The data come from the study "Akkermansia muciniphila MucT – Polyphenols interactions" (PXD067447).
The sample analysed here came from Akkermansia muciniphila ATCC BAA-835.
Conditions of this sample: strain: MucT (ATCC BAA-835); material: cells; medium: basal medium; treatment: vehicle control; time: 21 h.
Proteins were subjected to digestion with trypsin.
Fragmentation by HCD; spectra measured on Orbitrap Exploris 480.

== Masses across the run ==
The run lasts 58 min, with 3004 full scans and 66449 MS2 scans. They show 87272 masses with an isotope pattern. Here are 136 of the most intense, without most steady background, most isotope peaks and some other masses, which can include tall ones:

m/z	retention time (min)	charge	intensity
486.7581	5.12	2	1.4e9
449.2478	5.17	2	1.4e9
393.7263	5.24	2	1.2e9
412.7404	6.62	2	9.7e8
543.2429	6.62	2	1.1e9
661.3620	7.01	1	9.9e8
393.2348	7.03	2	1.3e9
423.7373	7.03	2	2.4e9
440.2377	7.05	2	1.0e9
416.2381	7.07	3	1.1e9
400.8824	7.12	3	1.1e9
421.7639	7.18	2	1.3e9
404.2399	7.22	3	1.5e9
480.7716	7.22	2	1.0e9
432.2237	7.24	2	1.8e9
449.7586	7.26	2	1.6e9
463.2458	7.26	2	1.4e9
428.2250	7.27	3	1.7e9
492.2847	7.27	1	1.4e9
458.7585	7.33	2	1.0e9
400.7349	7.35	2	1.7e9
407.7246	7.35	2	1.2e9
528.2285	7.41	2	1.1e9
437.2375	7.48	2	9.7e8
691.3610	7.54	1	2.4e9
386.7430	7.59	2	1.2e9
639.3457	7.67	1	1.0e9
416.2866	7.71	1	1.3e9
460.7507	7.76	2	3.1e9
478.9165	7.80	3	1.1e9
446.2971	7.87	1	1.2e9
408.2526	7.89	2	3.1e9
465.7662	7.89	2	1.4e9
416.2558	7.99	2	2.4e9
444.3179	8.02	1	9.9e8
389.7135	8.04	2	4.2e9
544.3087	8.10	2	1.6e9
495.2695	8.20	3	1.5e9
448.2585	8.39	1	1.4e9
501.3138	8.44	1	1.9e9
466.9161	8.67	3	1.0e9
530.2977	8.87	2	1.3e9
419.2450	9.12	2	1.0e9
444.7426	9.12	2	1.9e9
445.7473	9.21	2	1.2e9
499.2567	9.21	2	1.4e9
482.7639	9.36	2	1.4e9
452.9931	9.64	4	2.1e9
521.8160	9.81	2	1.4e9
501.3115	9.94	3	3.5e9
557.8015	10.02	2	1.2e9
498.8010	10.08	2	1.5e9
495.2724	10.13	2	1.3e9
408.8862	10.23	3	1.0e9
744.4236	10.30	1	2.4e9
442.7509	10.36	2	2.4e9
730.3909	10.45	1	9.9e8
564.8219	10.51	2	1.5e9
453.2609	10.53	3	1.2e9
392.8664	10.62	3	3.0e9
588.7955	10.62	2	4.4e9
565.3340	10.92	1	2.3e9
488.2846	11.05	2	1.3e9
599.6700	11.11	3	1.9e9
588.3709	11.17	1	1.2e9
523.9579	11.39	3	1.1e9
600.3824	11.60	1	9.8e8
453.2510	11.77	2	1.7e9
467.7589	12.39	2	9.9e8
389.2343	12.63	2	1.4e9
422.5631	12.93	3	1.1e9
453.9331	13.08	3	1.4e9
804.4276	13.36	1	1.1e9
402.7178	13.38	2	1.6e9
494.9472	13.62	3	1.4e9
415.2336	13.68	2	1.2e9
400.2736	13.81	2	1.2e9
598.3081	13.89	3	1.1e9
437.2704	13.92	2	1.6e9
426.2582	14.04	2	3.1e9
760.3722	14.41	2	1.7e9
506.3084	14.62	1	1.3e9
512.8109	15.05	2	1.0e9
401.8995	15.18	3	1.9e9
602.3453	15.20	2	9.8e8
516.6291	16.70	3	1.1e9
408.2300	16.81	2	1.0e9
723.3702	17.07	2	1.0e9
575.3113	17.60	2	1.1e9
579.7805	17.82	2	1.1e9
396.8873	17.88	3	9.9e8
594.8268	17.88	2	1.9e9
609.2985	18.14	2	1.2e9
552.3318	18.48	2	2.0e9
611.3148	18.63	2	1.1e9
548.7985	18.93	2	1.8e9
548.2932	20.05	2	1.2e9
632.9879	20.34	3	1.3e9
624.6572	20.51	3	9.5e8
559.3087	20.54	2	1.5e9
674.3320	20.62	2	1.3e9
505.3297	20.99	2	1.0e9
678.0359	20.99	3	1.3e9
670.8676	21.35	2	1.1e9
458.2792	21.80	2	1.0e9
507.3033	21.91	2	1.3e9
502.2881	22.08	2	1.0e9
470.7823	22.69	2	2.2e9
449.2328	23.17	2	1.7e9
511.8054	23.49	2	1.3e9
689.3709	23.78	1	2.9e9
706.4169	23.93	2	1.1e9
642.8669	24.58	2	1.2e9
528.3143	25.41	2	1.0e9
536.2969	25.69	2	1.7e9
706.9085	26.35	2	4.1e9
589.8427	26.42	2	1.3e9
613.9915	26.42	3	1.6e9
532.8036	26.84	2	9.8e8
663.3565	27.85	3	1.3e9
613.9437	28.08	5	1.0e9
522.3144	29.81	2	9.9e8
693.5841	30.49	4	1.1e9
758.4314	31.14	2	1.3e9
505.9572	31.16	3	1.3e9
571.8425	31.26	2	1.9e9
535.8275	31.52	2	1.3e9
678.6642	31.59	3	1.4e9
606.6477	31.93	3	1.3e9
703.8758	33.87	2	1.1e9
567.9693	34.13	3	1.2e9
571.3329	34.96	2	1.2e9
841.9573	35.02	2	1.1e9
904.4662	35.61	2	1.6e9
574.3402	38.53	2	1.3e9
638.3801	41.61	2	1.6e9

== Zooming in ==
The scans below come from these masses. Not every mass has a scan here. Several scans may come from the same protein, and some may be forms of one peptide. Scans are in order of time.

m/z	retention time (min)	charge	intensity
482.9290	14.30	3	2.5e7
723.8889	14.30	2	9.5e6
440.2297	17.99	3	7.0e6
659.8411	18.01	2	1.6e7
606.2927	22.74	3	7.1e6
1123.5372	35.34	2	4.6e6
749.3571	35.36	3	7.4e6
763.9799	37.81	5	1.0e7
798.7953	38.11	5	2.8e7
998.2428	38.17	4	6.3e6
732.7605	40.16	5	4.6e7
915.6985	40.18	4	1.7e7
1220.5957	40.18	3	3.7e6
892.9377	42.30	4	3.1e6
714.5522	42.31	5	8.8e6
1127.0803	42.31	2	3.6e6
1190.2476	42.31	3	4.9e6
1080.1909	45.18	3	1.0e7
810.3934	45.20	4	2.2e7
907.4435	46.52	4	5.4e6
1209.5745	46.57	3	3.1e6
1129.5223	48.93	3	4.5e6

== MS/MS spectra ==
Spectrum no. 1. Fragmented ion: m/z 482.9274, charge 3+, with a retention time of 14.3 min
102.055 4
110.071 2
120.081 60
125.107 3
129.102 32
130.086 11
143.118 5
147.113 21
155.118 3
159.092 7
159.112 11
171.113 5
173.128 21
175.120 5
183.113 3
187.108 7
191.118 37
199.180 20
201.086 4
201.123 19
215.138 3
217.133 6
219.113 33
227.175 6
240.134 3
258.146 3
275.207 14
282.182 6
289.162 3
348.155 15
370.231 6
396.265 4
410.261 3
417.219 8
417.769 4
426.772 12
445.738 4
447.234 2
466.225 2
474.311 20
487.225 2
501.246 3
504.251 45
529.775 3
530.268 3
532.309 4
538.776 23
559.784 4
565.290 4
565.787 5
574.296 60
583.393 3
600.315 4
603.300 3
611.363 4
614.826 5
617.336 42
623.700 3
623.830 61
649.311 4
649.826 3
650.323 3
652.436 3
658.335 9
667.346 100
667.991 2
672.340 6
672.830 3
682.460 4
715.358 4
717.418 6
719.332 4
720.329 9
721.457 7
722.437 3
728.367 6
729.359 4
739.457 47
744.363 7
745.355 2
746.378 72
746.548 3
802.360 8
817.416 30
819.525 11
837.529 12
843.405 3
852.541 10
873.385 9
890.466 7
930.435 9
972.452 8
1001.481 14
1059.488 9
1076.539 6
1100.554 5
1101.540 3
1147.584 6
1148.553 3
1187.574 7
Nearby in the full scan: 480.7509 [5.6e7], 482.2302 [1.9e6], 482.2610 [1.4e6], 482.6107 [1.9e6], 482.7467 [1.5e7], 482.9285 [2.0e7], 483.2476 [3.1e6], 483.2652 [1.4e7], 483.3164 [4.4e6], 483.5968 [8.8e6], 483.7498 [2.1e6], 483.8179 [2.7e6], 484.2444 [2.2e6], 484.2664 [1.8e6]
Ions assigned: 147.113: y1 | 275.207: y2 | 532.309: y4 | 890.466: y7 | 445.738: y7++ | 1076.539: y8 | 538.776: y8++ | 1147.584: y9 | 574.296: y9++ | 623.830: y10++ | 667.346: y11++ | 201.123: b2 | 129.102: y1-H2O | 130.086: y1-NH3 | 258.146: y4-NH3++ | 529.775: y8-H2O++ | 530.268: y8-NH3++ | 565.290: y9-H2O++ | 565.787: y9-NH3++ | 614.826: y10-H2O++ | 658.335: y11-H2O++ | 183.113: b2-H2O | 282.182: b3-H2O | 173.128: a2 | 487.225: int SRDQ | 102.055: imm E | 159.092: imm W
Candidate sequences:
1) LSVAWSRDQEKK (0.99)
Protein: assimilatory sulfite reductase (NADPH) (Amuc_0631, B2UPJ1)
Looks chimeric with: FAELSQNR/2 at m/z 482.75, with 175.120: y1 | 219.113: b2 | 289.162: y2 | 348.155: b3 | 417.219: y3 | 504.251: y4 | 617.336: y5 | 746.378: y6 | 817.416: y7

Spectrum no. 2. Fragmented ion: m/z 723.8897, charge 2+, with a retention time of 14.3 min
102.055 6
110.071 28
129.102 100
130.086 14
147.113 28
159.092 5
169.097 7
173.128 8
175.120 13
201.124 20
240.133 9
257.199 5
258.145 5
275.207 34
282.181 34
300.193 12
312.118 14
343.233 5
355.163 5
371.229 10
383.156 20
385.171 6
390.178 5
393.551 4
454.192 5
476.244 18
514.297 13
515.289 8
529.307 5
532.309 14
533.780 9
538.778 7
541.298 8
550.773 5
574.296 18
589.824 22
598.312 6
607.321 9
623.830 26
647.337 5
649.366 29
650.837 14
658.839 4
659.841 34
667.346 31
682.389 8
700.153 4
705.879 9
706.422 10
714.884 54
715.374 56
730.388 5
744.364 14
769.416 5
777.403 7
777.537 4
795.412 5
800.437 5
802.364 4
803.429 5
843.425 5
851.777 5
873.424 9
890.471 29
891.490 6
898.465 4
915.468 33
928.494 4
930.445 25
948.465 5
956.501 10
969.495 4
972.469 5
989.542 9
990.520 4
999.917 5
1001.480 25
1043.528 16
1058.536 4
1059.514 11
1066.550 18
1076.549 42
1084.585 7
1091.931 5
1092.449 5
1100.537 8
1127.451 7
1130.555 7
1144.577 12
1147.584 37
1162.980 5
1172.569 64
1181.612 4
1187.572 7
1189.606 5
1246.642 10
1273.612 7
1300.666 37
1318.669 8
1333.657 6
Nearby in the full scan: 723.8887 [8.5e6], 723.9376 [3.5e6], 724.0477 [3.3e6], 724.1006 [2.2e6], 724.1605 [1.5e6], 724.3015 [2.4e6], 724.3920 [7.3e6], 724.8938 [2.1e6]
Same neutral mass as scan 1, at another charge and at about the same time. Shared peaks include scan 1's y4, y7, y8, y8++, y9, y9++, y10++ and y11++.
Ions assigned: 147.113: y1 | 275.207: y2 | 532.309: y4 | 647.337: y5 | 890.471: y7 | 1076.549: y8 | 538.778: y8++ | 1147.584: y9 | 574.296: y9++ | 1246.642: y10 | 623.830: y10++ | 667.346: y11++ | 201.124: b2 | 300.193: b3 | 371.229: b4 | 800.437: b7 | 915.468: b8 | 1043.528: b9 | 1172.569: b10 | 1300.666: b11 | 650.837: b11++ | 129.102: y1-H2O | 130.086: y1-NH3 | 257.199: y2-H2O | 514.297: y4-H2O | 1058.536: y8-H2O | 1059.514: y8-NH3 | 1130.555: y9-NH3 | 658.839: y11-NH3++ | 282.181: b3-H2O | 173.128: a2 | 343.233: a4 | 1144.577: a10 | 714.884: precursor-H2O++ | 715.374: precursor-NH3++ | 240.133: int EK-H2O | 258.145: int EK | 102.055: imm E | 159.092: imm W
Candidate sequences:
1) LSVAWSRDQEKK (0.99)
Protein: assimilatory sulfite reductase (NADPH) (Amuc_0631, B2UPJ1)

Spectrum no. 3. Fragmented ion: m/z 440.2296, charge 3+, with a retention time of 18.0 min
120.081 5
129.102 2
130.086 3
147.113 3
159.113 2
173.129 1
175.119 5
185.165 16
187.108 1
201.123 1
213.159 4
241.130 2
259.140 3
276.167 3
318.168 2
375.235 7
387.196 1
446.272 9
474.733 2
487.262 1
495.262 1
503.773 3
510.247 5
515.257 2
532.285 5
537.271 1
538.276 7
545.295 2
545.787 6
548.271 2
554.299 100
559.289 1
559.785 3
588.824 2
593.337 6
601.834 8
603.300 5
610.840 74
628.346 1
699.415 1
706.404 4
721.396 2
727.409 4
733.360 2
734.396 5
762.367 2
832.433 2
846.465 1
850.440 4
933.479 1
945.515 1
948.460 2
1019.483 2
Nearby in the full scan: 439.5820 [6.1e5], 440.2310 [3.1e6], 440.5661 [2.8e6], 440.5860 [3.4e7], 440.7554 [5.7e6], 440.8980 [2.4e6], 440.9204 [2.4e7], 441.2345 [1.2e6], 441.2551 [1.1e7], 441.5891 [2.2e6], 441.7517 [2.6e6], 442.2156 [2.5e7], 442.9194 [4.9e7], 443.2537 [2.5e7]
Against scan 1, the neutral mass is about 128.09 Da lighter. The peaks in common include scan 1's b2 and y1. Moved by the same mass, divided by the ion's charge: scan 1's y7 to 762.367 (y6 here), y8 to 948.460 (y7 here), y8++ to 474.733 (y7++ here), y9 to 1019.483 (y8 here), y9++ to 510.247 (y8++ here).
Ions assigned: 147.113: y1 | 762.367: y6 | 948.460: y7 | 474.733: y7++ | 1019.483: y8 | 510.247: y8++ | 559.785: y9++ | 603.300: y10++ | 201.123: b2 | 129.102: y1-H2O | 130.086: y1-NH3 | 173.129: a2
Candidate sequences:
1) LSVAWSRDQEK (0.90)
Protein: assimilatory sulfite reductase (NADPH) (Amuc_0631, B2UPJ1)
Looks chimeric with: VLTREQFAVTR/3 at m/z 440.59, with 175.119: y1 | 213.159: b2 | 276.167: y2 | 375.235: y3 | 446.272: y4 | 593.337: y5 | 721.396: y6 | 727.409: b6 | 850.440: y7 | 945.515: b8

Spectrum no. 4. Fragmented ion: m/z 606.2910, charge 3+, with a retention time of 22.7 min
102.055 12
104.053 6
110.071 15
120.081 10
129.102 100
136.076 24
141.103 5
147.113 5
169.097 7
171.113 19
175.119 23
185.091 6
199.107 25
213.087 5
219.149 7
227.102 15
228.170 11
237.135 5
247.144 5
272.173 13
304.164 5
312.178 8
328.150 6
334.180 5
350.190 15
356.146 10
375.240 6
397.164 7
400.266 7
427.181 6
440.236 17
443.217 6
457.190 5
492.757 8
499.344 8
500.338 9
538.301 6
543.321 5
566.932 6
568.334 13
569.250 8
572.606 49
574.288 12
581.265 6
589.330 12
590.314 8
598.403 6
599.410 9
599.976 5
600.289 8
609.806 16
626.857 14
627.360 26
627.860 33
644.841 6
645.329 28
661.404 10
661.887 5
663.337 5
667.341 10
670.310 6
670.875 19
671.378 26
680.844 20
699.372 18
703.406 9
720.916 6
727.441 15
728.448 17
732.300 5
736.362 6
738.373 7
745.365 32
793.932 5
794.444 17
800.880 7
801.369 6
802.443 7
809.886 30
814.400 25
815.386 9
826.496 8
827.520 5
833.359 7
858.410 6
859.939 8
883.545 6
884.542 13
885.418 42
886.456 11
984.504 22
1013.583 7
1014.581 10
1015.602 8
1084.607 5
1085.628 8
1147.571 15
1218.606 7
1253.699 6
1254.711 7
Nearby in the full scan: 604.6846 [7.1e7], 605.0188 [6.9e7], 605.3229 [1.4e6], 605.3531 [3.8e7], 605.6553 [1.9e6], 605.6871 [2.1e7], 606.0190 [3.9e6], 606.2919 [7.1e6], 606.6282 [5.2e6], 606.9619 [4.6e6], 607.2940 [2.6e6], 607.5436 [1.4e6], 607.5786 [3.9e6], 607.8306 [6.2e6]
Ions assigned: 175.119: y1 | 312.178: y2 | 440.236: y3 | 568.334: y4 | 699.372: y5 | 350.190: y5++ | 814.400: y6 | 443.217: y7++ | 984.504: y8 | 492.757: y8++ | 1147.571: y9 | 574.288: y9++ | 1218.606: y10 | 609.806: y10++ | 645.329: y11++ | 680.844: y12++ | 745.365: y13++ | 809.886: y14++ | 858.410: y15++ | 572.606: y15+++ | 199.107: b2 | 328.150: b3 | 457.190: b4 | 670.310: b7 | 833.359: b8 | 736.362: y13-H2O++ | 800.880: y14-H2O++ | 801.369: y14-NH3++ | 171.113: a2 | 600.289: precursor-H2O+++ | 227.102: int PE | 356.146: int PEE | 427.181: int PEEA | 102.055: imm E | 104.053: imm M | 110.071: imm H | 136.076: imm Y
Candidate sequences:
1) TPEEAAAYVADMKQHR (0.99)
Protein: assimilatory sulfite reductase (NADPH) (Amuc_0631, B2UPJ1)

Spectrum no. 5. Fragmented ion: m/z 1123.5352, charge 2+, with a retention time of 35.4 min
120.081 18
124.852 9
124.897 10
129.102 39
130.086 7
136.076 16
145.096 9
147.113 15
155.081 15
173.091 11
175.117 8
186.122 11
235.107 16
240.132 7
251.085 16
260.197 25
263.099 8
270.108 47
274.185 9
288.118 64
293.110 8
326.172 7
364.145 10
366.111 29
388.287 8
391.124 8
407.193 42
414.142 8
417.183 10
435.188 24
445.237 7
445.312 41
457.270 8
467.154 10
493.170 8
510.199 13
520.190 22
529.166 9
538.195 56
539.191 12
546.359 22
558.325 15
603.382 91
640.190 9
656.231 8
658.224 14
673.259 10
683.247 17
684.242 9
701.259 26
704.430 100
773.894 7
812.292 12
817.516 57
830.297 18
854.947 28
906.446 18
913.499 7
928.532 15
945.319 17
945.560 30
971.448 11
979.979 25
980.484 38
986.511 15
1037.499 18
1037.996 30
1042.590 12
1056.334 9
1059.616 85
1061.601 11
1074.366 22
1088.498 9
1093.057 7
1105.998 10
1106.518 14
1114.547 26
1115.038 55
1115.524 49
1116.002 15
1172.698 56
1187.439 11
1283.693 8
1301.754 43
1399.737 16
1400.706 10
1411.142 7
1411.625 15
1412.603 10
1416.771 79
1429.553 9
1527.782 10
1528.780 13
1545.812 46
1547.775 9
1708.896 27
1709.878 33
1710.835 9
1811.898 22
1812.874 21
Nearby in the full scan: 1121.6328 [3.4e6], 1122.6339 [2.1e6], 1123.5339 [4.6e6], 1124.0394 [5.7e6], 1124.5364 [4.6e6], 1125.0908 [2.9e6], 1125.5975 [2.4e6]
Ions assigned: 147.113: y1 | 260.197: y2 | 388.287: y3 | 445.312: y4 | 546.359: y5 | 603.382: y6 | 704.430: y7 | 817.516: y8 | 945.560: y9 | 1059.616: y10 | 1172.698: y11 | 1301.754: y12 | 1416.771: y13 | 1545.812: y14 | 1708.896: y15 | 854.947: y15++ | 1811.898: y16 | 906.446: y16++ | 979.979: y17++ | 1037.499: y18++ | 173.091: b2 | 288.118: b3 | 435.188: b4 | 538.195: b5 | 701.259: b6 | 830.297: b7 | 945.319: b8 | 1074.366: b9 | 1187.439: b10 | 1429.553: b12 | 129.102: y1-H2O | 130.086: y1-NH3 | 928.532: y9-NH3 | 1042.590: y10-NH3 | 1399.737: y13-NH3 | 1527.782: y14-H2O | 1528.780: y14-NH3 | 155.081: b2-H2O | 270.108: b3-H2O | 417.183: b4-H2O | 520.190: b5-H2O | 683.247: b6-H2O | 812.292: b7-H2O | 145.096: a2 | 407.193: a4 | 510.199: a5 | 1114.547: precursor-H2O++ | 1115.038: precursor-NH3++ | 186.122: int GK | 251.085: int FC | 366.111: int DFC | 120.081: imm F | 136.076: imm Y | 980.484: y17++ iso1 | 1037.996: y18++ iso1
Candidate sequences:
1) ATDFCYEDELNQLTGTGKLK (0.99)
Protein: assimilatory sulfite reductase (NADPH) (Amuc_0631, B2UPJ1)

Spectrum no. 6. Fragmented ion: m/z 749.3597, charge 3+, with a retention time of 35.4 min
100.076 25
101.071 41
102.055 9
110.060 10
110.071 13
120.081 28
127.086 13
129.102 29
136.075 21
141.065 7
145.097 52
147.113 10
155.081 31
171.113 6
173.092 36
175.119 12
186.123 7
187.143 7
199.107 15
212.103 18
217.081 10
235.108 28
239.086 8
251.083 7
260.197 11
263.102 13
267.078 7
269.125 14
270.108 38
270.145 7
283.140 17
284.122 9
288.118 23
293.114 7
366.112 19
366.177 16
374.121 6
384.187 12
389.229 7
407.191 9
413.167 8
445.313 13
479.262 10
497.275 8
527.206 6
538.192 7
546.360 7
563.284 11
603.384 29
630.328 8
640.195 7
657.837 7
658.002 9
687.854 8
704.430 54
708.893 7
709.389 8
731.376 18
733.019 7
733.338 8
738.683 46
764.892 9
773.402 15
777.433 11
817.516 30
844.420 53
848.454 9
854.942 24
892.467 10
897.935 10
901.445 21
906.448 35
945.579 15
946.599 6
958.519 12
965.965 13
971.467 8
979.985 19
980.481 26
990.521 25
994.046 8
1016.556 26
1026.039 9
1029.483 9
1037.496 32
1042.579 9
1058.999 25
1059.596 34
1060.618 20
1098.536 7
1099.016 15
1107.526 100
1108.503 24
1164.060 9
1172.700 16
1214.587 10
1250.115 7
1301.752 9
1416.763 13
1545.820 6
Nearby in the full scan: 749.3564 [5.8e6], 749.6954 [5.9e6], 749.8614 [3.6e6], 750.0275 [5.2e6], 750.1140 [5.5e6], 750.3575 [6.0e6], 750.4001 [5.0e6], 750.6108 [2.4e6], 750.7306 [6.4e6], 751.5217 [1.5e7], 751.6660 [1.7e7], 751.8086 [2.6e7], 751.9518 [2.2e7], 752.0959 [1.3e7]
The same neutral mass as scan 5, in a different charge state and at about the same time. Shared peaks include scan 5's y11, y12, y13, y14, y15++, y16++, y17++ and y18++.
Ions assigned: 147.113: y1 | 260.197: y2 | 445.313: y4 | 546.360: y5 | 603.384: y6 | 704.430: y7 | 817.516: y8 | 945.579: y9 | 1172.700: y11 | 1301.752: y12 | 1416.763: y13 | 708.893: y13++ | 1545.820: y14 | 773.402: y14++ | 854.942: y15++ | 906.448: y16++ | 979.985: y17++ | 1037.496: y18++ | 173.092: b2 | 288.118: b3 | 538.192: b5 | 129.102: y1-H2O | 1042.579: y10-NH3 | 764.892: y14-NH3++ | 897.935: y16-NH3++ | 971.467: y17-NH3++ | 155.081: b2-H2O | 270.108: b3-H2O | 145.097: a2 | 366.112: int DFC | 374.121: int EDE | 101.071: imm Q | 102.055: imm E | 120.081: imm F | 136.075: imm Y | 709.389: y13++ iso1 | 980.481: y17++ iso1
Candidate sequences:
1) ATDFCYEDELNQLTGTGKLK (0.99)
Protein: assimilatory sulfite reductase (NADPH) (Amuc_0631, B2UPJ1)

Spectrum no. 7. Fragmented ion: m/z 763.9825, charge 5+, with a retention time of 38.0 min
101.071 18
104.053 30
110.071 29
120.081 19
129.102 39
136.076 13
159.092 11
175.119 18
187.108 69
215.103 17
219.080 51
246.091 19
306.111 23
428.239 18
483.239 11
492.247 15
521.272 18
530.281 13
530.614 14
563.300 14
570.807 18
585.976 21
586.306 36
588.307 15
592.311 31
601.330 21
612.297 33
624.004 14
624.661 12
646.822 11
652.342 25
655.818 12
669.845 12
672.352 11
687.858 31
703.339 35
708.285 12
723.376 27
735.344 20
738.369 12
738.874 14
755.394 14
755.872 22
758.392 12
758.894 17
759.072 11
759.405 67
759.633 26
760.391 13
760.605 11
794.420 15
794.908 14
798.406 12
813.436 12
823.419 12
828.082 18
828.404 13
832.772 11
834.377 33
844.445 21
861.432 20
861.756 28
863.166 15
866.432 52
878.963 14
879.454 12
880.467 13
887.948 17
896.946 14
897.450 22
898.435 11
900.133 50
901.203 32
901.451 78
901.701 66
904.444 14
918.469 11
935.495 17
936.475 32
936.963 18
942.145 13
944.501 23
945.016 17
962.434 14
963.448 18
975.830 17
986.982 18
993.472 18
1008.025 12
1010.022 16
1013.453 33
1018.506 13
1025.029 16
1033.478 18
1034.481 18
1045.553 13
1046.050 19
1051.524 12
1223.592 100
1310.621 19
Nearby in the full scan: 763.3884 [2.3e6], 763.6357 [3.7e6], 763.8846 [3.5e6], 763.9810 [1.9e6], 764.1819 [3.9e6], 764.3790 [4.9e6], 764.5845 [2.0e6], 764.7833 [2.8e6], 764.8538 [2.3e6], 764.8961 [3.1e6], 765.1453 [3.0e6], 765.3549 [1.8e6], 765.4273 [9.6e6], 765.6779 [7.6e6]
Ions assigned: 175.119: y1 | 428.239: y6++ | 521.272: y8++ | 570.807: y9++ | 652.342: y10++ | 687.858: y11++ | 723.376: y12++ | 758.894: y13++ | 823.419: y14++ | 887.948: y15++ | 936.475: y16++ | 986.982: y17++ | 861.432: y22+++ | 215.103: b2 | 993.472: b9 | 187.108: a2 | 760.391: precursor-H2O^5 | 101.071: imm Q | 104.053: imm M | 110.071: imm H | 136.076: imm Y | 159.092: imm W
Candidate sequences:
1) DVDNALHEVIQTWGHKTPEEAAAYVADMKQHRR (0.90)
Protein: assimilatory sulfite reductase (NADPH) (Amuc_0631, B2UPJ1)
Looks chimeric with: M(ox)ASPLFMMVDSGAR/2 at m/z 764.85, with 219.080: b2 | 306.111: b3 | 735.344: y7 | 1013.453: y9 | 1223.592: y11 | 1310.621: y12

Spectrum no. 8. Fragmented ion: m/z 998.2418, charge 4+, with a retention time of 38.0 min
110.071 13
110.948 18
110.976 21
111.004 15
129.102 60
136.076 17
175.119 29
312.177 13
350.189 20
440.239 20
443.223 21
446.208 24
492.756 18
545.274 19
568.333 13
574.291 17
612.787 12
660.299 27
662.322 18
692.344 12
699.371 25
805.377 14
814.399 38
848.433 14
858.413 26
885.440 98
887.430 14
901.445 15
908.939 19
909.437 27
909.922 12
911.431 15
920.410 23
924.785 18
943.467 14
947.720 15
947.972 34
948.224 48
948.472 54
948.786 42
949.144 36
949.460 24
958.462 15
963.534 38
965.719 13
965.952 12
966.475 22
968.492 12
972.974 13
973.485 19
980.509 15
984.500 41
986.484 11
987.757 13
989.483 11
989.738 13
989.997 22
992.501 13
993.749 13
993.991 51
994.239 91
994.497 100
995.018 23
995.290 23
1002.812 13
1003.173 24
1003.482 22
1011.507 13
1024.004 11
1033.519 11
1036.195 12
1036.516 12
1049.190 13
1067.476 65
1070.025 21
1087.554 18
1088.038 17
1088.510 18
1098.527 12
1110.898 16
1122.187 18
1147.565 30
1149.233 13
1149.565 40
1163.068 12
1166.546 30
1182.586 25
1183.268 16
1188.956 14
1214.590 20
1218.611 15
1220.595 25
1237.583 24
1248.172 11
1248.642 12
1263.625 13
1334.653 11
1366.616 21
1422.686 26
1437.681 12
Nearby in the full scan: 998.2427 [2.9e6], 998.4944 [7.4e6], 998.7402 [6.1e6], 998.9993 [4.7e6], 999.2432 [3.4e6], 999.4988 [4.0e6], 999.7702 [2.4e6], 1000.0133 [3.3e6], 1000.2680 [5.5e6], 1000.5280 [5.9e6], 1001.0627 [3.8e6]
Relative to scan 4, the neutral mass is about 2173.09 Da heavier. Shared peaks include scan 4's y6, y7++, y8, y8++, y9, y9++, y10 and y15++.
Ions assigned: 175.119: y1 | 312.177: y2 | 440.239: y3 | 568.333: y4 | 699.371: y5 | 350.189: y5++ | 814.399: y6 | 885.440: y7 | 443.223: y7++ | 984.500: y8 | 492.756: y8++ | 1147.565: y9 | 574.291: y9++ | 1218.611: y10 | 858.413: y15++ | 908.939: y16++ | 972.974: y17++ | 1070.025: y19++ | 1163.068: y20++ | 1011.507: y26+++ | 1049.190: y27+++ | 1110.898: y29+++ | 1149.233: y30+++ | 1220.595: y32+++ | 947.720: y33++++ | 446.208: b4 | 545.274: b5 | 660.299: b6 | 958.462: b9 | 612.787: b11++ | 662.322: b12++ | 1087.554: b19++ | 924.785: b25+++ | 948.472: b26+++ | 1002.812: b27+++ | 993.749: precursor-H2O++++ | 993.991: precursor-NH3++++ | 110.071: imm H | 136.076: imm Y | 909.437: y16++ iso1 | 947.972: y33++++ iso1 | 948.224: y33++++ iso2 | 994.239: precursor-NH3++++ iso1 | 994.497: precursor-NH3++++ iso2 | 1149.565: y30+++ iso1
Candidate sequences:
1) MAKDVDNALHEVIQTWGHKTPEEAAAYVADMKQHR (0.99)
Protein: assimilatory sulfite reductase (NADPH) (Amuc_0631, B2UPJ1)

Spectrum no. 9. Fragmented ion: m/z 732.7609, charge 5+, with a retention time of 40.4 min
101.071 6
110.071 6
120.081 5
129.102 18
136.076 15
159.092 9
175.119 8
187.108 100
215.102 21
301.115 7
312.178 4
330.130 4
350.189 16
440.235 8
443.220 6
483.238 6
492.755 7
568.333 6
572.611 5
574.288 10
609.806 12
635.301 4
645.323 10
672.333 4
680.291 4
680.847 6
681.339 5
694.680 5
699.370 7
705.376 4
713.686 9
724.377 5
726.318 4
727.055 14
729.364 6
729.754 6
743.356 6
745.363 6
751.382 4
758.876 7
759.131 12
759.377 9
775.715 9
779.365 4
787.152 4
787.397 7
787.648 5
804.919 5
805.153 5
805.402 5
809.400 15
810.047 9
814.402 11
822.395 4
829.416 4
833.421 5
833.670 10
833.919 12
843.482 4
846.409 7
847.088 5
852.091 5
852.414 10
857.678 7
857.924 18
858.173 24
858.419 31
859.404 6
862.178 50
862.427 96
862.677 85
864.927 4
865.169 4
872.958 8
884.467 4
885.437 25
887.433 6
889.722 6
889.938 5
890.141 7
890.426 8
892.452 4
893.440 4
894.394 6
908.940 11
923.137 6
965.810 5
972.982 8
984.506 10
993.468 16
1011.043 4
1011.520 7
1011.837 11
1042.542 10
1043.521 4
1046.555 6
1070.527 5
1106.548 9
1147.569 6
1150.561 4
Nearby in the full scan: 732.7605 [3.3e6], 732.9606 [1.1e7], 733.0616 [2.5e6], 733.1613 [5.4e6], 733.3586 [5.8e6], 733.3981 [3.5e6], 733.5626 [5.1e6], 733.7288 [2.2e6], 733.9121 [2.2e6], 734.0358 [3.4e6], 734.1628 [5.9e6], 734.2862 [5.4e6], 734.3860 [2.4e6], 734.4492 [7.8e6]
Against scan 7, the neutral mass is about 156.11 Da lighter. The peaks in common include scan 7's b2, b9 and y1. Moved by the same mass, divided by the ion's charge: scan 7's y6++ to 350.189 (y5++ here), y8++ to 443.220 (y7++ here), y9++ to 492.755 (y8++ here), y10++ to 574.288 (y9++ here), y11++ to 609.806 (y10++ here).
Ions assigned: 175.119: y1 | 312.178: y2 | 440.235: y3 | 568.333: y4 | 699.370: y5 | 350.189: y5++ | 814.402: y6 | 885.437: y7 | 443.220: y7++ | 984.506: y8 | 492.755: y8++ | 1147.569: y9 | 574.288: y9++ | 609.806: y10++ | 645.323: y11++ | 680.847: y12++ | 745.363: y13++ | 908.940: y16++ | 694.680: y18+++ | 713.686: y19+++ | 775.715: y20+++ | 809.400: y21+++ | 852.091: y22+++ | 965.810: y25+++ | 215.102: b2 | 330.130: b3 | 894.394: b8 | 993.468: b9 | 1106.548: b10 | 858.419: b15++ | 572.611: b15+++ | 972.982: b17++ | 681.339: b18+++ | 1150.561: b20++ | 672.333: y12-NH3++ | 187.108: a2 | 729.364: precursor-NH3^5 | 301.115: int DNA | 101.071: imm Q | 110.071: imm H | 136.076: imm Y | 159.092: imm W
Candidate sequences:
1) DVDNALHEVIQTWGHKTPEEAAAYVADMKQHR (0.99)
Protein: assimilatory sulfite reductase (NADPH) (Amuc_0631, B2UPJ1)

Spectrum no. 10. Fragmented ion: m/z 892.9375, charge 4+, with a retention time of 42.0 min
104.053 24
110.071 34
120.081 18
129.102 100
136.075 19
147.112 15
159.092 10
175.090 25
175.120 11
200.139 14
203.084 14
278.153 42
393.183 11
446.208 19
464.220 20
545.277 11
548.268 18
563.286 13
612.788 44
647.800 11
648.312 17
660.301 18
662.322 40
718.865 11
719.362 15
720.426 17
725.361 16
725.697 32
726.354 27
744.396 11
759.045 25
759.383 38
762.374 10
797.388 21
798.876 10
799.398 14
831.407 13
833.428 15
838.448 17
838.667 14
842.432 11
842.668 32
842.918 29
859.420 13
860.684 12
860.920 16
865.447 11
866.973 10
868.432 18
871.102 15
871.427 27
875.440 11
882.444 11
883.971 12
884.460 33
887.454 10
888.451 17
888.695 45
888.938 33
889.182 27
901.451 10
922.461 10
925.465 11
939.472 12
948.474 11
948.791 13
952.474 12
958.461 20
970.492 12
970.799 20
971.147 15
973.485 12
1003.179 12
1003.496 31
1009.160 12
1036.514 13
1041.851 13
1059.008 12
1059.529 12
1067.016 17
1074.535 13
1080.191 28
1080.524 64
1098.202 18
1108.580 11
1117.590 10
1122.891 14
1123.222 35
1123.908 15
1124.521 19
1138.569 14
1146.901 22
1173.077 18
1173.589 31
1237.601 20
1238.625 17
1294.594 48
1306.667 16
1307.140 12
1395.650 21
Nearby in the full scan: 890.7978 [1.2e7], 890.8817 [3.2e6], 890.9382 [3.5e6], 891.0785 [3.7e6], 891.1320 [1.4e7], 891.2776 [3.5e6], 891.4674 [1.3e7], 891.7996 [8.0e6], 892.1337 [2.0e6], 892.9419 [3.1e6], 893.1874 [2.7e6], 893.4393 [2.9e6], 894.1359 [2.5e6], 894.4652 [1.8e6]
Compared with scan 8, this peptide measures about 421.22 Da lighter. Recurring here: scan 8's b4, b5, b6, b9, b11++, b12++ and b26+++. Moved by the same mass: scan 8's y4 to 147.112 (y1 here), y5 to 278.153 (y2 here), y6 to 393.183 (y3 here), y7 to 464.220 (y4 here), y8 to 563.286 (y5 here).
Ions assigned: 147.112: y1 | 278.153: y2 | 393.183: y3 | 464.220: y4 | 563.286: y5 | 726.354: y6 | 797.388: y7 | 868.432: y8 | 939.472: y9 | 1294.594: y12 | 647.800: y12++ | 1395.650: y13 | 762.374: y14++ | 859.420: y16++ | 1067.016: y19++ | 1173.077: y21++ | 1237.601: y22++ | 871.102: y23+++ | 970.492: y26+++ | 1041.851: y28+++ | 1080.191: y29+++ | 1122.891: y30+++ | 203.084: b2 | 446.208: b4 | 545.277: b5 | 660.301: b6 | 958.461: b9 | 548.268: b10++ | 612.788: b11++ | 662.322: b12++ | 718.865: b13++ | 833.428: b15++ | 725.361: b19+++ | 759.045: b20+++ | 948.474: b26+++ | 1059.529: b29+++ | 129.102: y1-H2O | 1307.140: b23-NH3++ | 175.090: a2 | 888.695: precursor-NH3++++ | 200.139: int AK | 104.053: imm M | 110.071: imm H | 136.075: imm Y | 159.092: imm W | 719.362: b13++ iso1 | 725.697: b19+++ iso1 | 759.383: b20+++ iso1 | 888.938: precursor-NH3++++ iso1 | 889.182: precursor-NH3++++ iso2 | 1080.524: y29+++ iso1 | 1123.222: y30+++ iso1 | 1173.589: y21++ iso1
Candidate sequences:
1) MAKDVDNALHEVIQTWGHKTPEEAAAYVADMK (0.99)
Protein: assimilatory sulfite reductase (NADPH) (Amuc_0631, B2UPJ1)

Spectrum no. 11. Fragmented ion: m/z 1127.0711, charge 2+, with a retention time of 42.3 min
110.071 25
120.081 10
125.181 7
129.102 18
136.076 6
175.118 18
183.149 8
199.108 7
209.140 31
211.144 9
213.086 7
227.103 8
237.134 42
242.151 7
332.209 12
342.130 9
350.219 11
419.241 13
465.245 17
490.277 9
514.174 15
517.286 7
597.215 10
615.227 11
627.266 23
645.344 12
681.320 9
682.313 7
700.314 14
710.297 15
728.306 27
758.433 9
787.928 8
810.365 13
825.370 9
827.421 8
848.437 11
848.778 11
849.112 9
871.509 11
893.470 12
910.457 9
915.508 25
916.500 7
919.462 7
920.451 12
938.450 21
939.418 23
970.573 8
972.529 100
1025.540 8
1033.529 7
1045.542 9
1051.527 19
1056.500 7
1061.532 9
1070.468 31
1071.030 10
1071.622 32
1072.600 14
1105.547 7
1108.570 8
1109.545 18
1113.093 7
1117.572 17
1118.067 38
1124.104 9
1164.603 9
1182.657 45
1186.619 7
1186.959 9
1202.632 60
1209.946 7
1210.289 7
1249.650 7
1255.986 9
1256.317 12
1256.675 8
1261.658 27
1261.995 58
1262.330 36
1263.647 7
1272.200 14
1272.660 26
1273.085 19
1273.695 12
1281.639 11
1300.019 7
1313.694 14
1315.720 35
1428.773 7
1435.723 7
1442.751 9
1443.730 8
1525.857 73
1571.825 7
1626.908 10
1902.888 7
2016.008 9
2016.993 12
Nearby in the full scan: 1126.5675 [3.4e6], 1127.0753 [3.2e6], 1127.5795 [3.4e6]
Ions assigned: 175.118: y1 | 419.241: y3 | 490.277: y4 | 915.508: y9 | 972.529: y10 | 1202.632: y12 | 1315.720: y13 | 1525.857: y15 | 1626.908: y16 | 211.144: b2 | 627.266: b6 | 728.306: b7 | 825.370: b8 | 938.450: b9 | 1051.527: b10 | 1281.639: b12 | 1435.723: b14 | 1061.532: y21-H2O++ | 710.297: b7-H2O | 1033.529: b10-H2O | 183.149: a2 | 700.314: a7 | 910.457: a9 | 1118.067: precursor-H2O++ | 242.151: int GIA | 342.130: int PED | 615.227: int PEDGDT | 120.081: imm F
Candidate sequences:
1) LPEDGDTPIIMVGPGTGIAPFR (0.90)
Protein: assimilatory sulfite reductase (NADPH) (Amuc_0631, B2UPJ1)

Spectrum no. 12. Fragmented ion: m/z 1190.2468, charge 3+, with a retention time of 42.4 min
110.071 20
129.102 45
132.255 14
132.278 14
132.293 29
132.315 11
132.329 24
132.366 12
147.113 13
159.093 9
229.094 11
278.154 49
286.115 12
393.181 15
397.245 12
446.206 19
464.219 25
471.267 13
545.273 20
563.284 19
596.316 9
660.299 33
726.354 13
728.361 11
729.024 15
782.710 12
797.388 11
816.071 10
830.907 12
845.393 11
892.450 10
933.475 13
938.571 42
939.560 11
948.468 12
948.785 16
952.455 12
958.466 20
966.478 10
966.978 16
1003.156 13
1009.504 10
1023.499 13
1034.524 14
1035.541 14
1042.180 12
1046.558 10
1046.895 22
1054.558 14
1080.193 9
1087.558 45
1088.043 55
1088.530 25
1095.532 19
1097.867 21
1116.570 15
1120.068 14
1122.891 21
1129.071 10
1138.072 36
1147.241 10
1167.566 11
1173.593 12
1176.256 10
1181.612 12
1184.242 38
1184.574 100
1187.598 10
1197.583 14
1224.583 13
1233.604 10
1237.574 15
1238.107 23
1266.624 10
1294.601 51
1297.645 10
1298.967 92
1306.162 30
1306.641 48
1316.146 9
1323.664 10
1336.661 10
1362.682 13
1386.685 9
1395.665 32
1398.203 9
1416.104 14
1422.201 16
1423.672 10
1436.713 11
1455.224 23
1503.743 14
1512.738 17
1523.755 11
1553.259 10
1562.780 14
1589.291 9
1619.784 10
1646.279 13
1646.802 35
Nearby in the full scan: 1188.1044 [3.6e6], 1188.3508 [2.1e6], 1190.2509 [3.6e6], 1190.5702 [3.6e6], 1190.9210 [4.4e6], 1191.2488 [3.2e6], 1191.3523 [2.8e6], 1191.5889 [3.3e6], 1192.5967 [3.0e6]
The same neutral mass as scan 10, at another charge and at about the same time. Shared peaks include scan 10's y4, y5, y6, y7, y12, y13, y29+++ and y30+++.
Ions assigned: 147.113: y1 | 278.154: y2 | 393.181: y3 | 464.219: y4 | 563.284: y5 | 726.354: y6 | 797.388: y7 | 1294.601: y12 | 1395.665: y13 | 1523.755: y14 | 830.907: y15++ | 952.455: y17++ | 1362.682: y24++ | 1398.203: y25++ | 1455.224: y26++ | 1512.738: y27++ | 1619.784: y29++ | 1080.193: y29+++ | 1122.891: y30+++ | 446.206: b4 | 545.273: b5 | 660.299: b6 | 845.393: b8 | 958.466: b9 | 1095.532: b10 | 1224.583: b11 | 1436.713: b13 | 1023.499: b18++ | 1087.558: b19++ | 1138.072: b20++ | 1386.685: b25++ | 1422.201: b26++ | 1503.743: b27++ | 1553.259: b28++ | 1646.279: b30++ | 129.102: y1-H2O | 1297.645: y23-NH3++ | 1129.071: b20-H2O++ | 1306.641: b23-H2O++ | 1184.242: precursor-H2O+++ | 1184.574: precursor-NH3+++ | 110.071: imm H | 159.093: imm W
Candidate sequences:
1) MAKDVDNALHEVIQTWGHKTPEEAAAYVADMK (0.99)
Protein: assimilatory sulfite reductase (NADPH) (Amuc_0631, B2UPJ1)

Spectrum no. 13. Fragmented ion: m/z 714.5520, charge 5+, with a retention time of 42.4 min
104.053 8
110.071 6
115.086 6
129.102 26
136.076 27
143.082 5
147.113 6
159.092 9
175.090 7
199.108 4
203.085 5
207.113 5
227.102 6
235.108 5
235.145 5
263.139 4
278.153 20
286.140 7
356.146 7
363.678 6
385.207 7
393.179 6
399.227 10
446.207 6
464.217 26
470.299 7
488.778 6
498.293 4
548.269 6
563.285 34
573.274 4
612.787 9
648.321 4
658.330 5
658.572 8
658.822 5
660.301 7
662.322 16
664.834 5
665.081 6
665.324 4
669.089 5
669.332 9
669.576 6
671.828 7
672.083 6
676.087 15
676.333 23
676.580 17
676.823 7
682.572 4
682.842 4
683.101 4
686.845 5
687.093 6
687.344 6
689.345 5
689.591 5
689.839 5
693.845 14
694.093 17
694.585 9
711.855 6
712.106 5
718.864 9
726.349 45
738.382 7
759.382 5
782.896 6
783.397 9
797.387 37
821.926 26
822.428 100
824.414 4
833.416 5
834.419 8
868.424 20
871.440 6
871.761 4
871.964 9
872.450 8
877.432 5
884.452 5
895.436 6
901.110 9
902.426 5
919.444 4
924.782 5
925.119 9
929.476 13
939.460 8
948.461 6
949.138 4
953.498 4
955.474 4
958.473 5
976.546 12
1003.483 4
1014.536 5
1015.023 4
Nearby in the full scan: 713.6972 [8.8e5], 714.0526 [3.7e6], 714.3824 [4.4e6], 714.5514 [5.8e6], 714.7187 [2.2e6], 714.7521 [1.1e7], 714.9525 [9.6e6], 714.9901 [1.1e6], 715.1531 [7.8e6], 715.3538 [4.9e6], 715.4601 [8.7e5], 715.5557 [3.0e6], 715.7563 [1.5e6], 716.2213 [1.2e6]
Same neutral mass as scan 10, in a different charge state and at about the same time. The peaks in common include scan 10's y2, y3, y4, y5, y6, y7, y8 and y9.
Ions assigned: 147.113: y1 | 278.153: y2 | 393.179: y3 | 464.217: y4 | 563.285: y5 | 726.349: y6 | 363.678: y6++ | 797.387: y7 | 868.424: y8 | 939.460: y9 | 573.274: y16+++ | 203.085: b2 | 446.207: b4 | 660.301: b6 | 958.473: b9 | 548.269: b10++ | 612.787: b11++ | 662.322: b12++ | 718.864: b13++ | 782.896: b14++ | 833.416: b15++ | 834.419: b22+++ | 877.432: b23+++ | 901.110: b24+++ | 924.782: b25+++ | 948.461: b26+++ | 129.102: y1-H2O | 824.414: b15-H2O++ | 175.090: a2 | 286.140: int VAD | 356.146: int PEE | 104.053: imm M | 110.071: imm H | 136.076: imm Y | 159.092: imm W | 783.397: b14++ iso1 | 925.119: b25+++ iso1
Candidate sequences:
1) MAKDVDNALHEVIQTWGHKTPEEAAAYVADMK (0.99)
Protein: assimilatory sulfite reductase (NADPH) (Amuc_0631, B2UPJ1)

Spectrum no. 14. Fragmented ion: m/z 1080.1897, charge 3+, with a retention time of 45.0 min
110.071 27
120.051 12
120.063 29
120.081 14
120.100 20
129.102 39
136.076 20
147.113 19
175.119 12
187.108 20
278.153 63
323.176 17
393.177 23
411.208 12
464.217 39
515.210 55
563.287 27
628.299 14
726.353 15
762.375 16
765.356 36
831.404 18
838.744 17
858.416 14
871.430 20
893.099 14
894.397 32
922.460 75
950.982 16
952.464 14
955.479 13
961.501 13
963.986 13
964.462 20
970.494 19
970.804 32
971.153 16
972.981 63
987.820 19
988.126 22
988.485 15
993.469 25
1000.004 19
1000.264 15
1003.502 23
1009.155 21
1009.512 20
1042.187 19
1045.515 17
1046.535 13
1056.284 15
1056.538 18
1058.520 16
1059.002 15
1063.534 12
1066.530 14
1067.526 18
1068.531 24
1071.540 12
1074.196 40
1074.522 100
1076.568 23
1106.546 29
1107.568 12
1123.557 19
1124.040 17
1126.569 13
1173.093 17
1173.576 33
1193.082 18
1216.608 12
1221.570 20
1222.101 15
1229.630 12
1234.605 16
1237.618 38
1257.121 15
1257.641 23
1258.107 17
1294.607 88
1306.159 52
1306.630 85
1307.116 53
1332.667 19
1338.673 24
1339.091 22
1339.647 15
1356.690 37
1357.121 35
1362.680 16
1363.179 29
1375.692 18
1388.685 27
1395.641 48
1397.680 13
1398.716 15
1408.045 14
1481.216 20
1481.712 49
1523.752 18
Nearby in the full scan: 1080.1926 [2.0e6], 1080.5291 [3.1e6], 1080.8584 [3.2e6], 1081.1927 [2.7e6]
Relative to scan 12, this peptide measures about 330.17 Da lighter. The peaks in common include that scan's y4, y5, y6, y12, y13, y14, y17++ and y24++. Shifted by that mass: scan 12's b8 to 515.210 (b5 here), b9 to 628.299 (b6 here), b10 to 765.356 (b7 here), b11 to 894.397 (b8 here), b13 to 1106.546 (b10 here).
Ions assigned: 147.113: y1 | 278.153: y2 | 393.177: y3 | 464.217: y4 | 563.287: y5 | 726.353: y6 | 1294.607: y12 | 1395.641: y13 | 1523.752: y14 | 762.375: y14++ | 952.464: y17++ | 1123.557: y20++ | 1173.093: y21++ | 1237.618: y22++ | 1306.159: y23++ | 1362.680: y24++ | 515.210: b5 | 628.299: b6 | 765.356: b7 | 894.397: b8 | 993.469: b9 | 1106.546: b10 | 1234.605: b11 | 858.416: b15++ | 922.460: b16++ | 972.981: b17++ | 1221.570: b22++ | 1257.121: b23++ | 1481.216: b27++ | 129.102: y1-H2O | 1216.608: b11-H2O | 963.986: b17-H2O++ | 964.462: b17-NH3++ | 187.108: a2 | 1074.196: precursor-H2O+++ | 1074.522: precursor-NH3+++ | 110.071: imm H | 136.076: imm Y | 1363.179: y24++ iso1 | 1481.712: b27++ iso1
Candidate sequences:
1) DVDNALHEVIQTWGHKTPEEAAAYVADMK (0.99)
Protein: assimilatory sulfite reductase (NADPH) (Amuc_0631, B2UPJ1)

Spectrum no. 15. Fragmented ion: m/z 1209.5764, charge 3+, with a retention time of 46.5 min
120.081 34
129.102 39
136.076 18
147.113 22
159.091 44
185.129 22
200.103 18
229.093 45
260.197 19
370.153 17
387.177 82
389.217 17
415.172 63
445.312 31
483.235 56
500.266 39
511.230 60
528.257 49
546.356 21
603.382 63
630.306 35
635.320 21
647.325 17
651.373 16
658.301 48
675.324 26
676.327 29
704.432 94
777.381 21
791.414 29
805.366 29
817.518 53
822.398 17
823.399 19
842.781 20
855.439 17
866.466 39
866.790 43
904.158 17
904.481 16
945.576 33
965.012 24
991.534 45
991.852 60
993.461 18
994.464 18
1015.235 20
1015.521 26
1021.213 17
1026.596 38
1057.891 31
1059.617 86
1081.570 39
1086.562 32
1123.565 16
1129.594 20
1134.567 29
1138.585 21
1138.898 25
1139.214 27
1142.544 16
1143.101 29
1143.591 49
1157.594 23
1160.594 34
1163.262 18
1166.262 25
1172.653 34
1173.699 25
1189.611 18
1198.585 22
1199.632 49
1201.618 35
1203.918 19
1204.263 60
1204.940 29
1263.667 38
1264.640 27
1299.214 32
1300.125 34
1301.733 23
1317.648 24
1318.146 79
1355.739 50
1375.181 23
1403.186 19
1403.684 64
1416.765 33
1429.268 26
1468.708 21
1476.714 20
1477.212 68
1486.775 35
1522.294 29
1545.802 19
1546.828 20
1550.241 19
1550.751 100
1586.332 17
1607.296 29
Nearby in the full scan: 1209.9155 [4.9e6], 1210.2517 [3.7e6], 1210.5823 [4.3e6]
Relative to scan 6, the neutral mass is about 1380.65 Da heavier. Shared peaks include scan 6's y5, y6, y7, y8, y9, y12, y13 and y14.
Ions assigned: 147.113: y1 | 260.197: y2 | 445.312: y4 | 546.356: y5 | 603.382: y6 | 704.432: y7 | 817.518: y8 | 945.576: y9 | 1059.617: y10 | 1301.733: y12 | 651.373: y12++ | 1416.765: y13 | 1545.802: y14 | 1317.648: y23++ | 1403.186: y25++ | 1476.714: y26++ | 1550.241: y27++ | 229.093: b3 | 415.172: b4 | 528.257: b5 | 675.324: b6 | 822.398: b7 | 993.461: b9 | 777.381: b14++ | 129.102: y1-H2O | 511.230: b5-NH3 | 658.301: b6-NH3 | 805.366: b7-NH3 | 387.177: a4 | 500.266: a5 | 1203.918: precursor-NH3+++ | 389.217: int PYK | 676.327: int PYKATD | 120.081: imm F | 136.076: imm Y | 159.091: imm W | 994.464: b9 iso1 | 1204.263: precursor-NH3+++ iso1
Candidate sequences:
1) GGNWLFFGNPYKATDFCYEDELNQLTGTGKLK (0.99)
Protein: assimilatory sulfite reductase (NADPH) (Amuc_0631, B2UPJ1)

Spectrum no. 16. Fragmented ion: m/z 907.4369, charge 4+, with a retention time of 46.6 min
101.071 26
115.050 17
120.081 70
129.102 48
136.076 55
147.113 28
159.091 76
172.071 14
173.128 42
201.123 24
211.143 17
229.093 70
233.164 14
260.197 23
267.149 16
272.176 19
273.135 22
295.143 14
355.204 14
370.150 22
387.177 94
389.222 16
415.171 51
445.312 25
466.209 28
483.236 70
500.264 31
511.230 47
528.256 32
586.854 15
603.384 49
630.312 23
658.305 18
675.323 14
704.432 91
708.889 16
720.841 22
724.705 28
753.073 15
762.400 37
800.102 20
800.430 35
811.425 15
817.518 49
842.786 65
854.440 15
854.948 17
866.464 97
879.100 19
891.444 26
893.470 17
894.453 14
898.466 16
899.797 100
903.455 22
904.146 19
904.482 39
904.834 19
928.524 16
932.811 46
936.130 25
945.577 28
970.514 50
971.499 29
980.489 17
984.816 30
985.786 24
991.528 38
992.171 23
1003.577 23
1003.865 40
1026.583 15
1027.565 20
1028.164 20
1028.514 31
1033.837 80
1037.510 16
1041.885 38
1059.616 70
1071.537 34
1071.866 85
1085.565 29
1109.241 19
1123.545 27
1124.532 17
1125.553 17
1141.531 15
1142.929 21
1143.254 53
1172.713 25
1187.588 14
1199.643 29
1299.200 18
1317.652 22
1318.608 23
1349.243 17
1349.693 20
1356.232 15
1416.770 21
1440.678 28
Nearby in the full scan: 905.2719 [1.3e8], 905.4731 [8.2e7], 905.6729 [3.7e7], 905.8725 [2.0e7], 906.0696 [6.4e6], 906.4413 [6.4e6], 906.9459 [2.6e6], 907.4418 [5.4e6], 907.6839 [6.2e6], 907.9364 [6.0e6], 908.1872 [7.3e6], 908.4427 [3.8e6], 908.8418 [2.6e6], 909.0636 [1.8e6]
Same neutral mass as scan 15, in a different charge state and at about the same time. Shared peaks include scan 15's y4, y6, y7, y8, y9, y10, y13 and y23++.
Ions assigned: 147.113: y1 | 260.197: y2 | 445.312: y4 | 603.384: y6 | 704.432: y7 | 817.518: y8 | 945.577: y9 | 1059.616: y10 | 1172.713: y11 | 586.854: y11++ | 1416.770: y13 | 708.889: y13++ | 854.948: y15++ | 1037.510: y18++ | 1123.545: y20++ | 1187.588: y21++ | 1317.652: y23++ | 984.816: y26+++ | 1033.837: y27+++ | 1071.537: y28+++ | 115.050: b2 | 229.093: b3 | 415.171: b4 | 528.256: b5 | 675.323: b6 | 129.102: y1-H2O | 511.230: b5-NH3 | 658.305: b6-NH3 | 387.177: a4 | 500.264: a5 | 389.222: int PYK | 466.209: int FFGN | 101.071: imm Q | 120.081: imm F | 136.076: imm Y | 159.091: imm W | 1071.866: y28+++ iso1
Candidate sequences:
1) GGNWLFFGNPYKATDFCYEDELNQLTGTGKLK (0.99)
Protein: assimilatory sulfite reductase (NADPH) (Amuc_0631, B2UPJ1)

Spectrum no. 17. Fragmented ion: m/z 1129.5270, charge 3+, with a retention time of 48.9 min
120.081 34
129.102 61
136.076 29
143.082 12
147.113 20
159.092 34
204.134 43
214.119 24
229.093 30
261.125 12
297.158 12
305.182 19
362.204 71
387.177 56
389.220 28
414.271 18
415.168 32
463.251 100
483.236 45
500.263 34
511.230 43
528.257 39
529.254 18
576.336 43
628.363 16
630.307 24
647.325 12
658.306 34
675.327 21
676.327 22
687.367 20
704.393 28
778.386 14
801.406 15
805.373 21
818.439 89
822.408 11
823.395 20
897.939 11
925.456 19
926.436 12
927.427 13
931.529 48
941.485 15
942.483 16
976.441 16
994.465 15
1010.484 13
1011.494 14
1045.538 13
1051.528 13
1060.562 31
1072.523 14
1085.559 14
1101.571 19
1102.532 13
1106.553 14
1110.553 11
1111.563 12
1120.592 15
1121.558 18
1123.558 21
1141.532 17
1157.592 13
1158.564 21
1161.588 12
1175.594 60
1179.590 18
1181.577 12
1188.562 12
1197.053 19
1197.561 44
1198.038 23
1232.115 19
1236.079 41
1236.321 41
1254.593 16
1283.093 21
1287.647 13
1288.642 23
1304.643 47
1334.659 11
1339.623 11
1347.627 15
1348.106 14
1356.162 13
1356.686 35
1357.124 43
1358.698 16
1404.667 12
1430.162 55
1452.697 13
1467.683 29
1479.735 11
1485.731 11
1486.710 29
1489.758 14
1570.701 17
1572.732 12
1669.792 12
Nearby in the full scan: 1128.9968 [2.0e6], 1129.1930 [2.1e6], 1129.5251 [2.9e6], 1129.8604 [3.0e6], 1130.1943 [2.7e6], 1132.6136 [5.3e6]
Ions assigned: 147.113: y1 | 204.134: y2 | 305.182: y3 | 362.204: y4 | 463.251: y5 | 576.336: y6 | 704.393: y7 | 818.439: y8 | 931.529: y9 | 1060.562: y10 | 1175.594: y11 | 1304.643: y12 | 1467.683: y13 | 1570.701: y14 | 1197.053: y21++ | 229.093: b3 | 415.168: b4 | 528.257: b5 | 675.327: b6 | 1452.697: b13 | 129.102: y1-H2O | 687.367: y7-NH3 | 801.406: y8-NH3 | 1157.592: y11-H2O | 1158.564: y11-NH3 | 511.230: b5-NH3 | 658.306: b6-NH3 | 805.373: b7-NH3 | 976.441: b9-NH3 | 387.177: a4 | 500.263: a5 | 261.125: int PY | 389.220: int PYK | 676.327: int PYKATD | 120.081: imm F | 136.076: imm Y | 159.092: imm W | 1197.561: y21++ iso1
Candidate sequences:
1) GGNWLFFGNPYKATDFCYEDELNQLTGTGK as its M+1 isotope (0.65)
2) GGNWLFFGN(deam)PYKATDFCYEDELNQLTGTGK (0.35)
The extra dalton could be deamidation or an isotope peak.
Protein: assimilatory sulfite reductase (NADPH) (Amuc_0631, B2UPJ1)

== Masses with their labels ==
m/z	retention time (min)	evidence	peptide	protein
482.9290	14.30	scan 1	LSVAWSRDQEKK	assimilatory sulfite reductase (NADPH) (B2UPJ1)
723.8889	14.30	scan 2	LSVAWSRDQEKK	assimilatory sulfite reductase (NADPH) (B2UPJ1)
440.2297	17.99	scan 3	LSVAWSRDQEK	assimilatory sulfite reductase (NADPH) (B2UPJ1)
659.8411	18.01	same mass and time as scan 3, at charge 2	LSVAWSRDQEK	assimilatory sulfite reductase (NADPH) (B2UPJ1)
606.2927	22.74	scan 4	TPEEAAAYVADMKQHR	assimilatory sulfite reductase (NADPH) (B2UPJ1)
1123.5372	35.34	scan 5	ATDFCYEDELNQLTGTGKLK	assimilatory sulfite reductase (NADPH) (B2UPJ1)
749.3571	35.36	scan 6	ATDFCYEDELNQLTGTGKLK	assimilatory sulfite reductase (NADPH) (B2UPJ1)
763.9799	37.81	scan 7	DVDNALHEVIQTWGHKTPEEAAAYVADMKQHRR	assimilatory sulfite reductase (NADPH) (B2UPJ1)
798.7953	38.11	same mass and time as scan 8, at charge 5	MAKDVDNALHEVIQTWGHKTPEEAAAYVADMKQHR	assimilatory sulfite reductase (NADPH) (B2UPJ1)
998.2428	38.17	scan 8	MAKDVDNALHEVIQTWGHKTPEEAAAYVADMKQHR	assimilatory sulfite reductase (NADPH) (B2UPJ1)
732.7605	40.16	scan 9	DVDNALHEVIQTWGHKTPEEAAAYVADMKQHR	assimilatory sulfite reductase (NADPH) (B2UPJ1)
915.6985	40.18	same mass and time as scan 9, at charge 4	DVDNALHEVIQTWGHKTPEEAAAYVADMKQHR	assimilatory sulfite reductase (NADPH) (B2UPJ1)
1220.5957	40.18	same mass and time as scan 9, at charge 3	DVDNALHEVIQTWGHKTPEEAAAYVADMKQHR	assimilatory sulfite reductase (NADPH) (B2UPJ1)
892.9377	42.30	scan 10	MAKDVDNALHEVIQTWGHKTPEEAAAYVADMK	assimilatory sulfite reductase (NADPH) (B2UPJ1)
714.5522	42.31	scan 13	MAKDVDNALHEVIQTWGHKTPEEAAAYVADMK	assimilatory sulfite reductase (NADPH) (B2UPJ1)
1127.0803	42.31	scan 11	LPEDGDTPIIMVGPGTGIAPFR	assimilatory sulfite reductase (NADPH) (B2UPJ1)
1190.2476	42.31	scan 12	MAKDVDNALHEVIQTWGHKTPEEAAAYVADMK	assimilatory sulfite reductase (NADPH) (B2UPJ1)
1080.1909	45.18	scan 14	DVDNALHEVIQTWGHKTPEEAAAYVADMK	assimilatory sulfite reductase (NADPH) (B2UPJ1)
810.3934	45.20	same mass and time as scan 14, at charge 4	DVDNALHEVIQTWGHKTPEEAAAYVADMK	assimilatory sulfite reductase (NADPH) (B2UPJ1)
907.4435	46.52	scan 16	GGNWLFFGNPYKATDFCYEDELNQLTGTGKLK	assimilatory sulfite reductase (NADPH) (B2UPJ1)
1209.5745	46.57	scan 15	GGNWLFFGNPYKATDFCYEDELNQLTGTGKLK	assimilatory sulfite reductase (NADPH) (B2UPJ1)
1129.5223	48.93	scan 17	GGNWLFFGNPYKATDFCYEDELNQLTGTGK as its M+1 isotope (uncertain)	assimilatory sulfite reductase (NADPH) (B2UPJ1)

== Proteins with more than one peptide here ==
- Scans 1, 2, 3, 4, 5, 6, 7, 8, 9, 10, 11, 12, 13, 14, 15, 16 and 17: 12 peptides of assimilatory sulfite reductase (NADPH) (Amuc_0631, B2UPJ1). These scans cover residues 225-246, 259-302 and 335-370 of its 376 residues.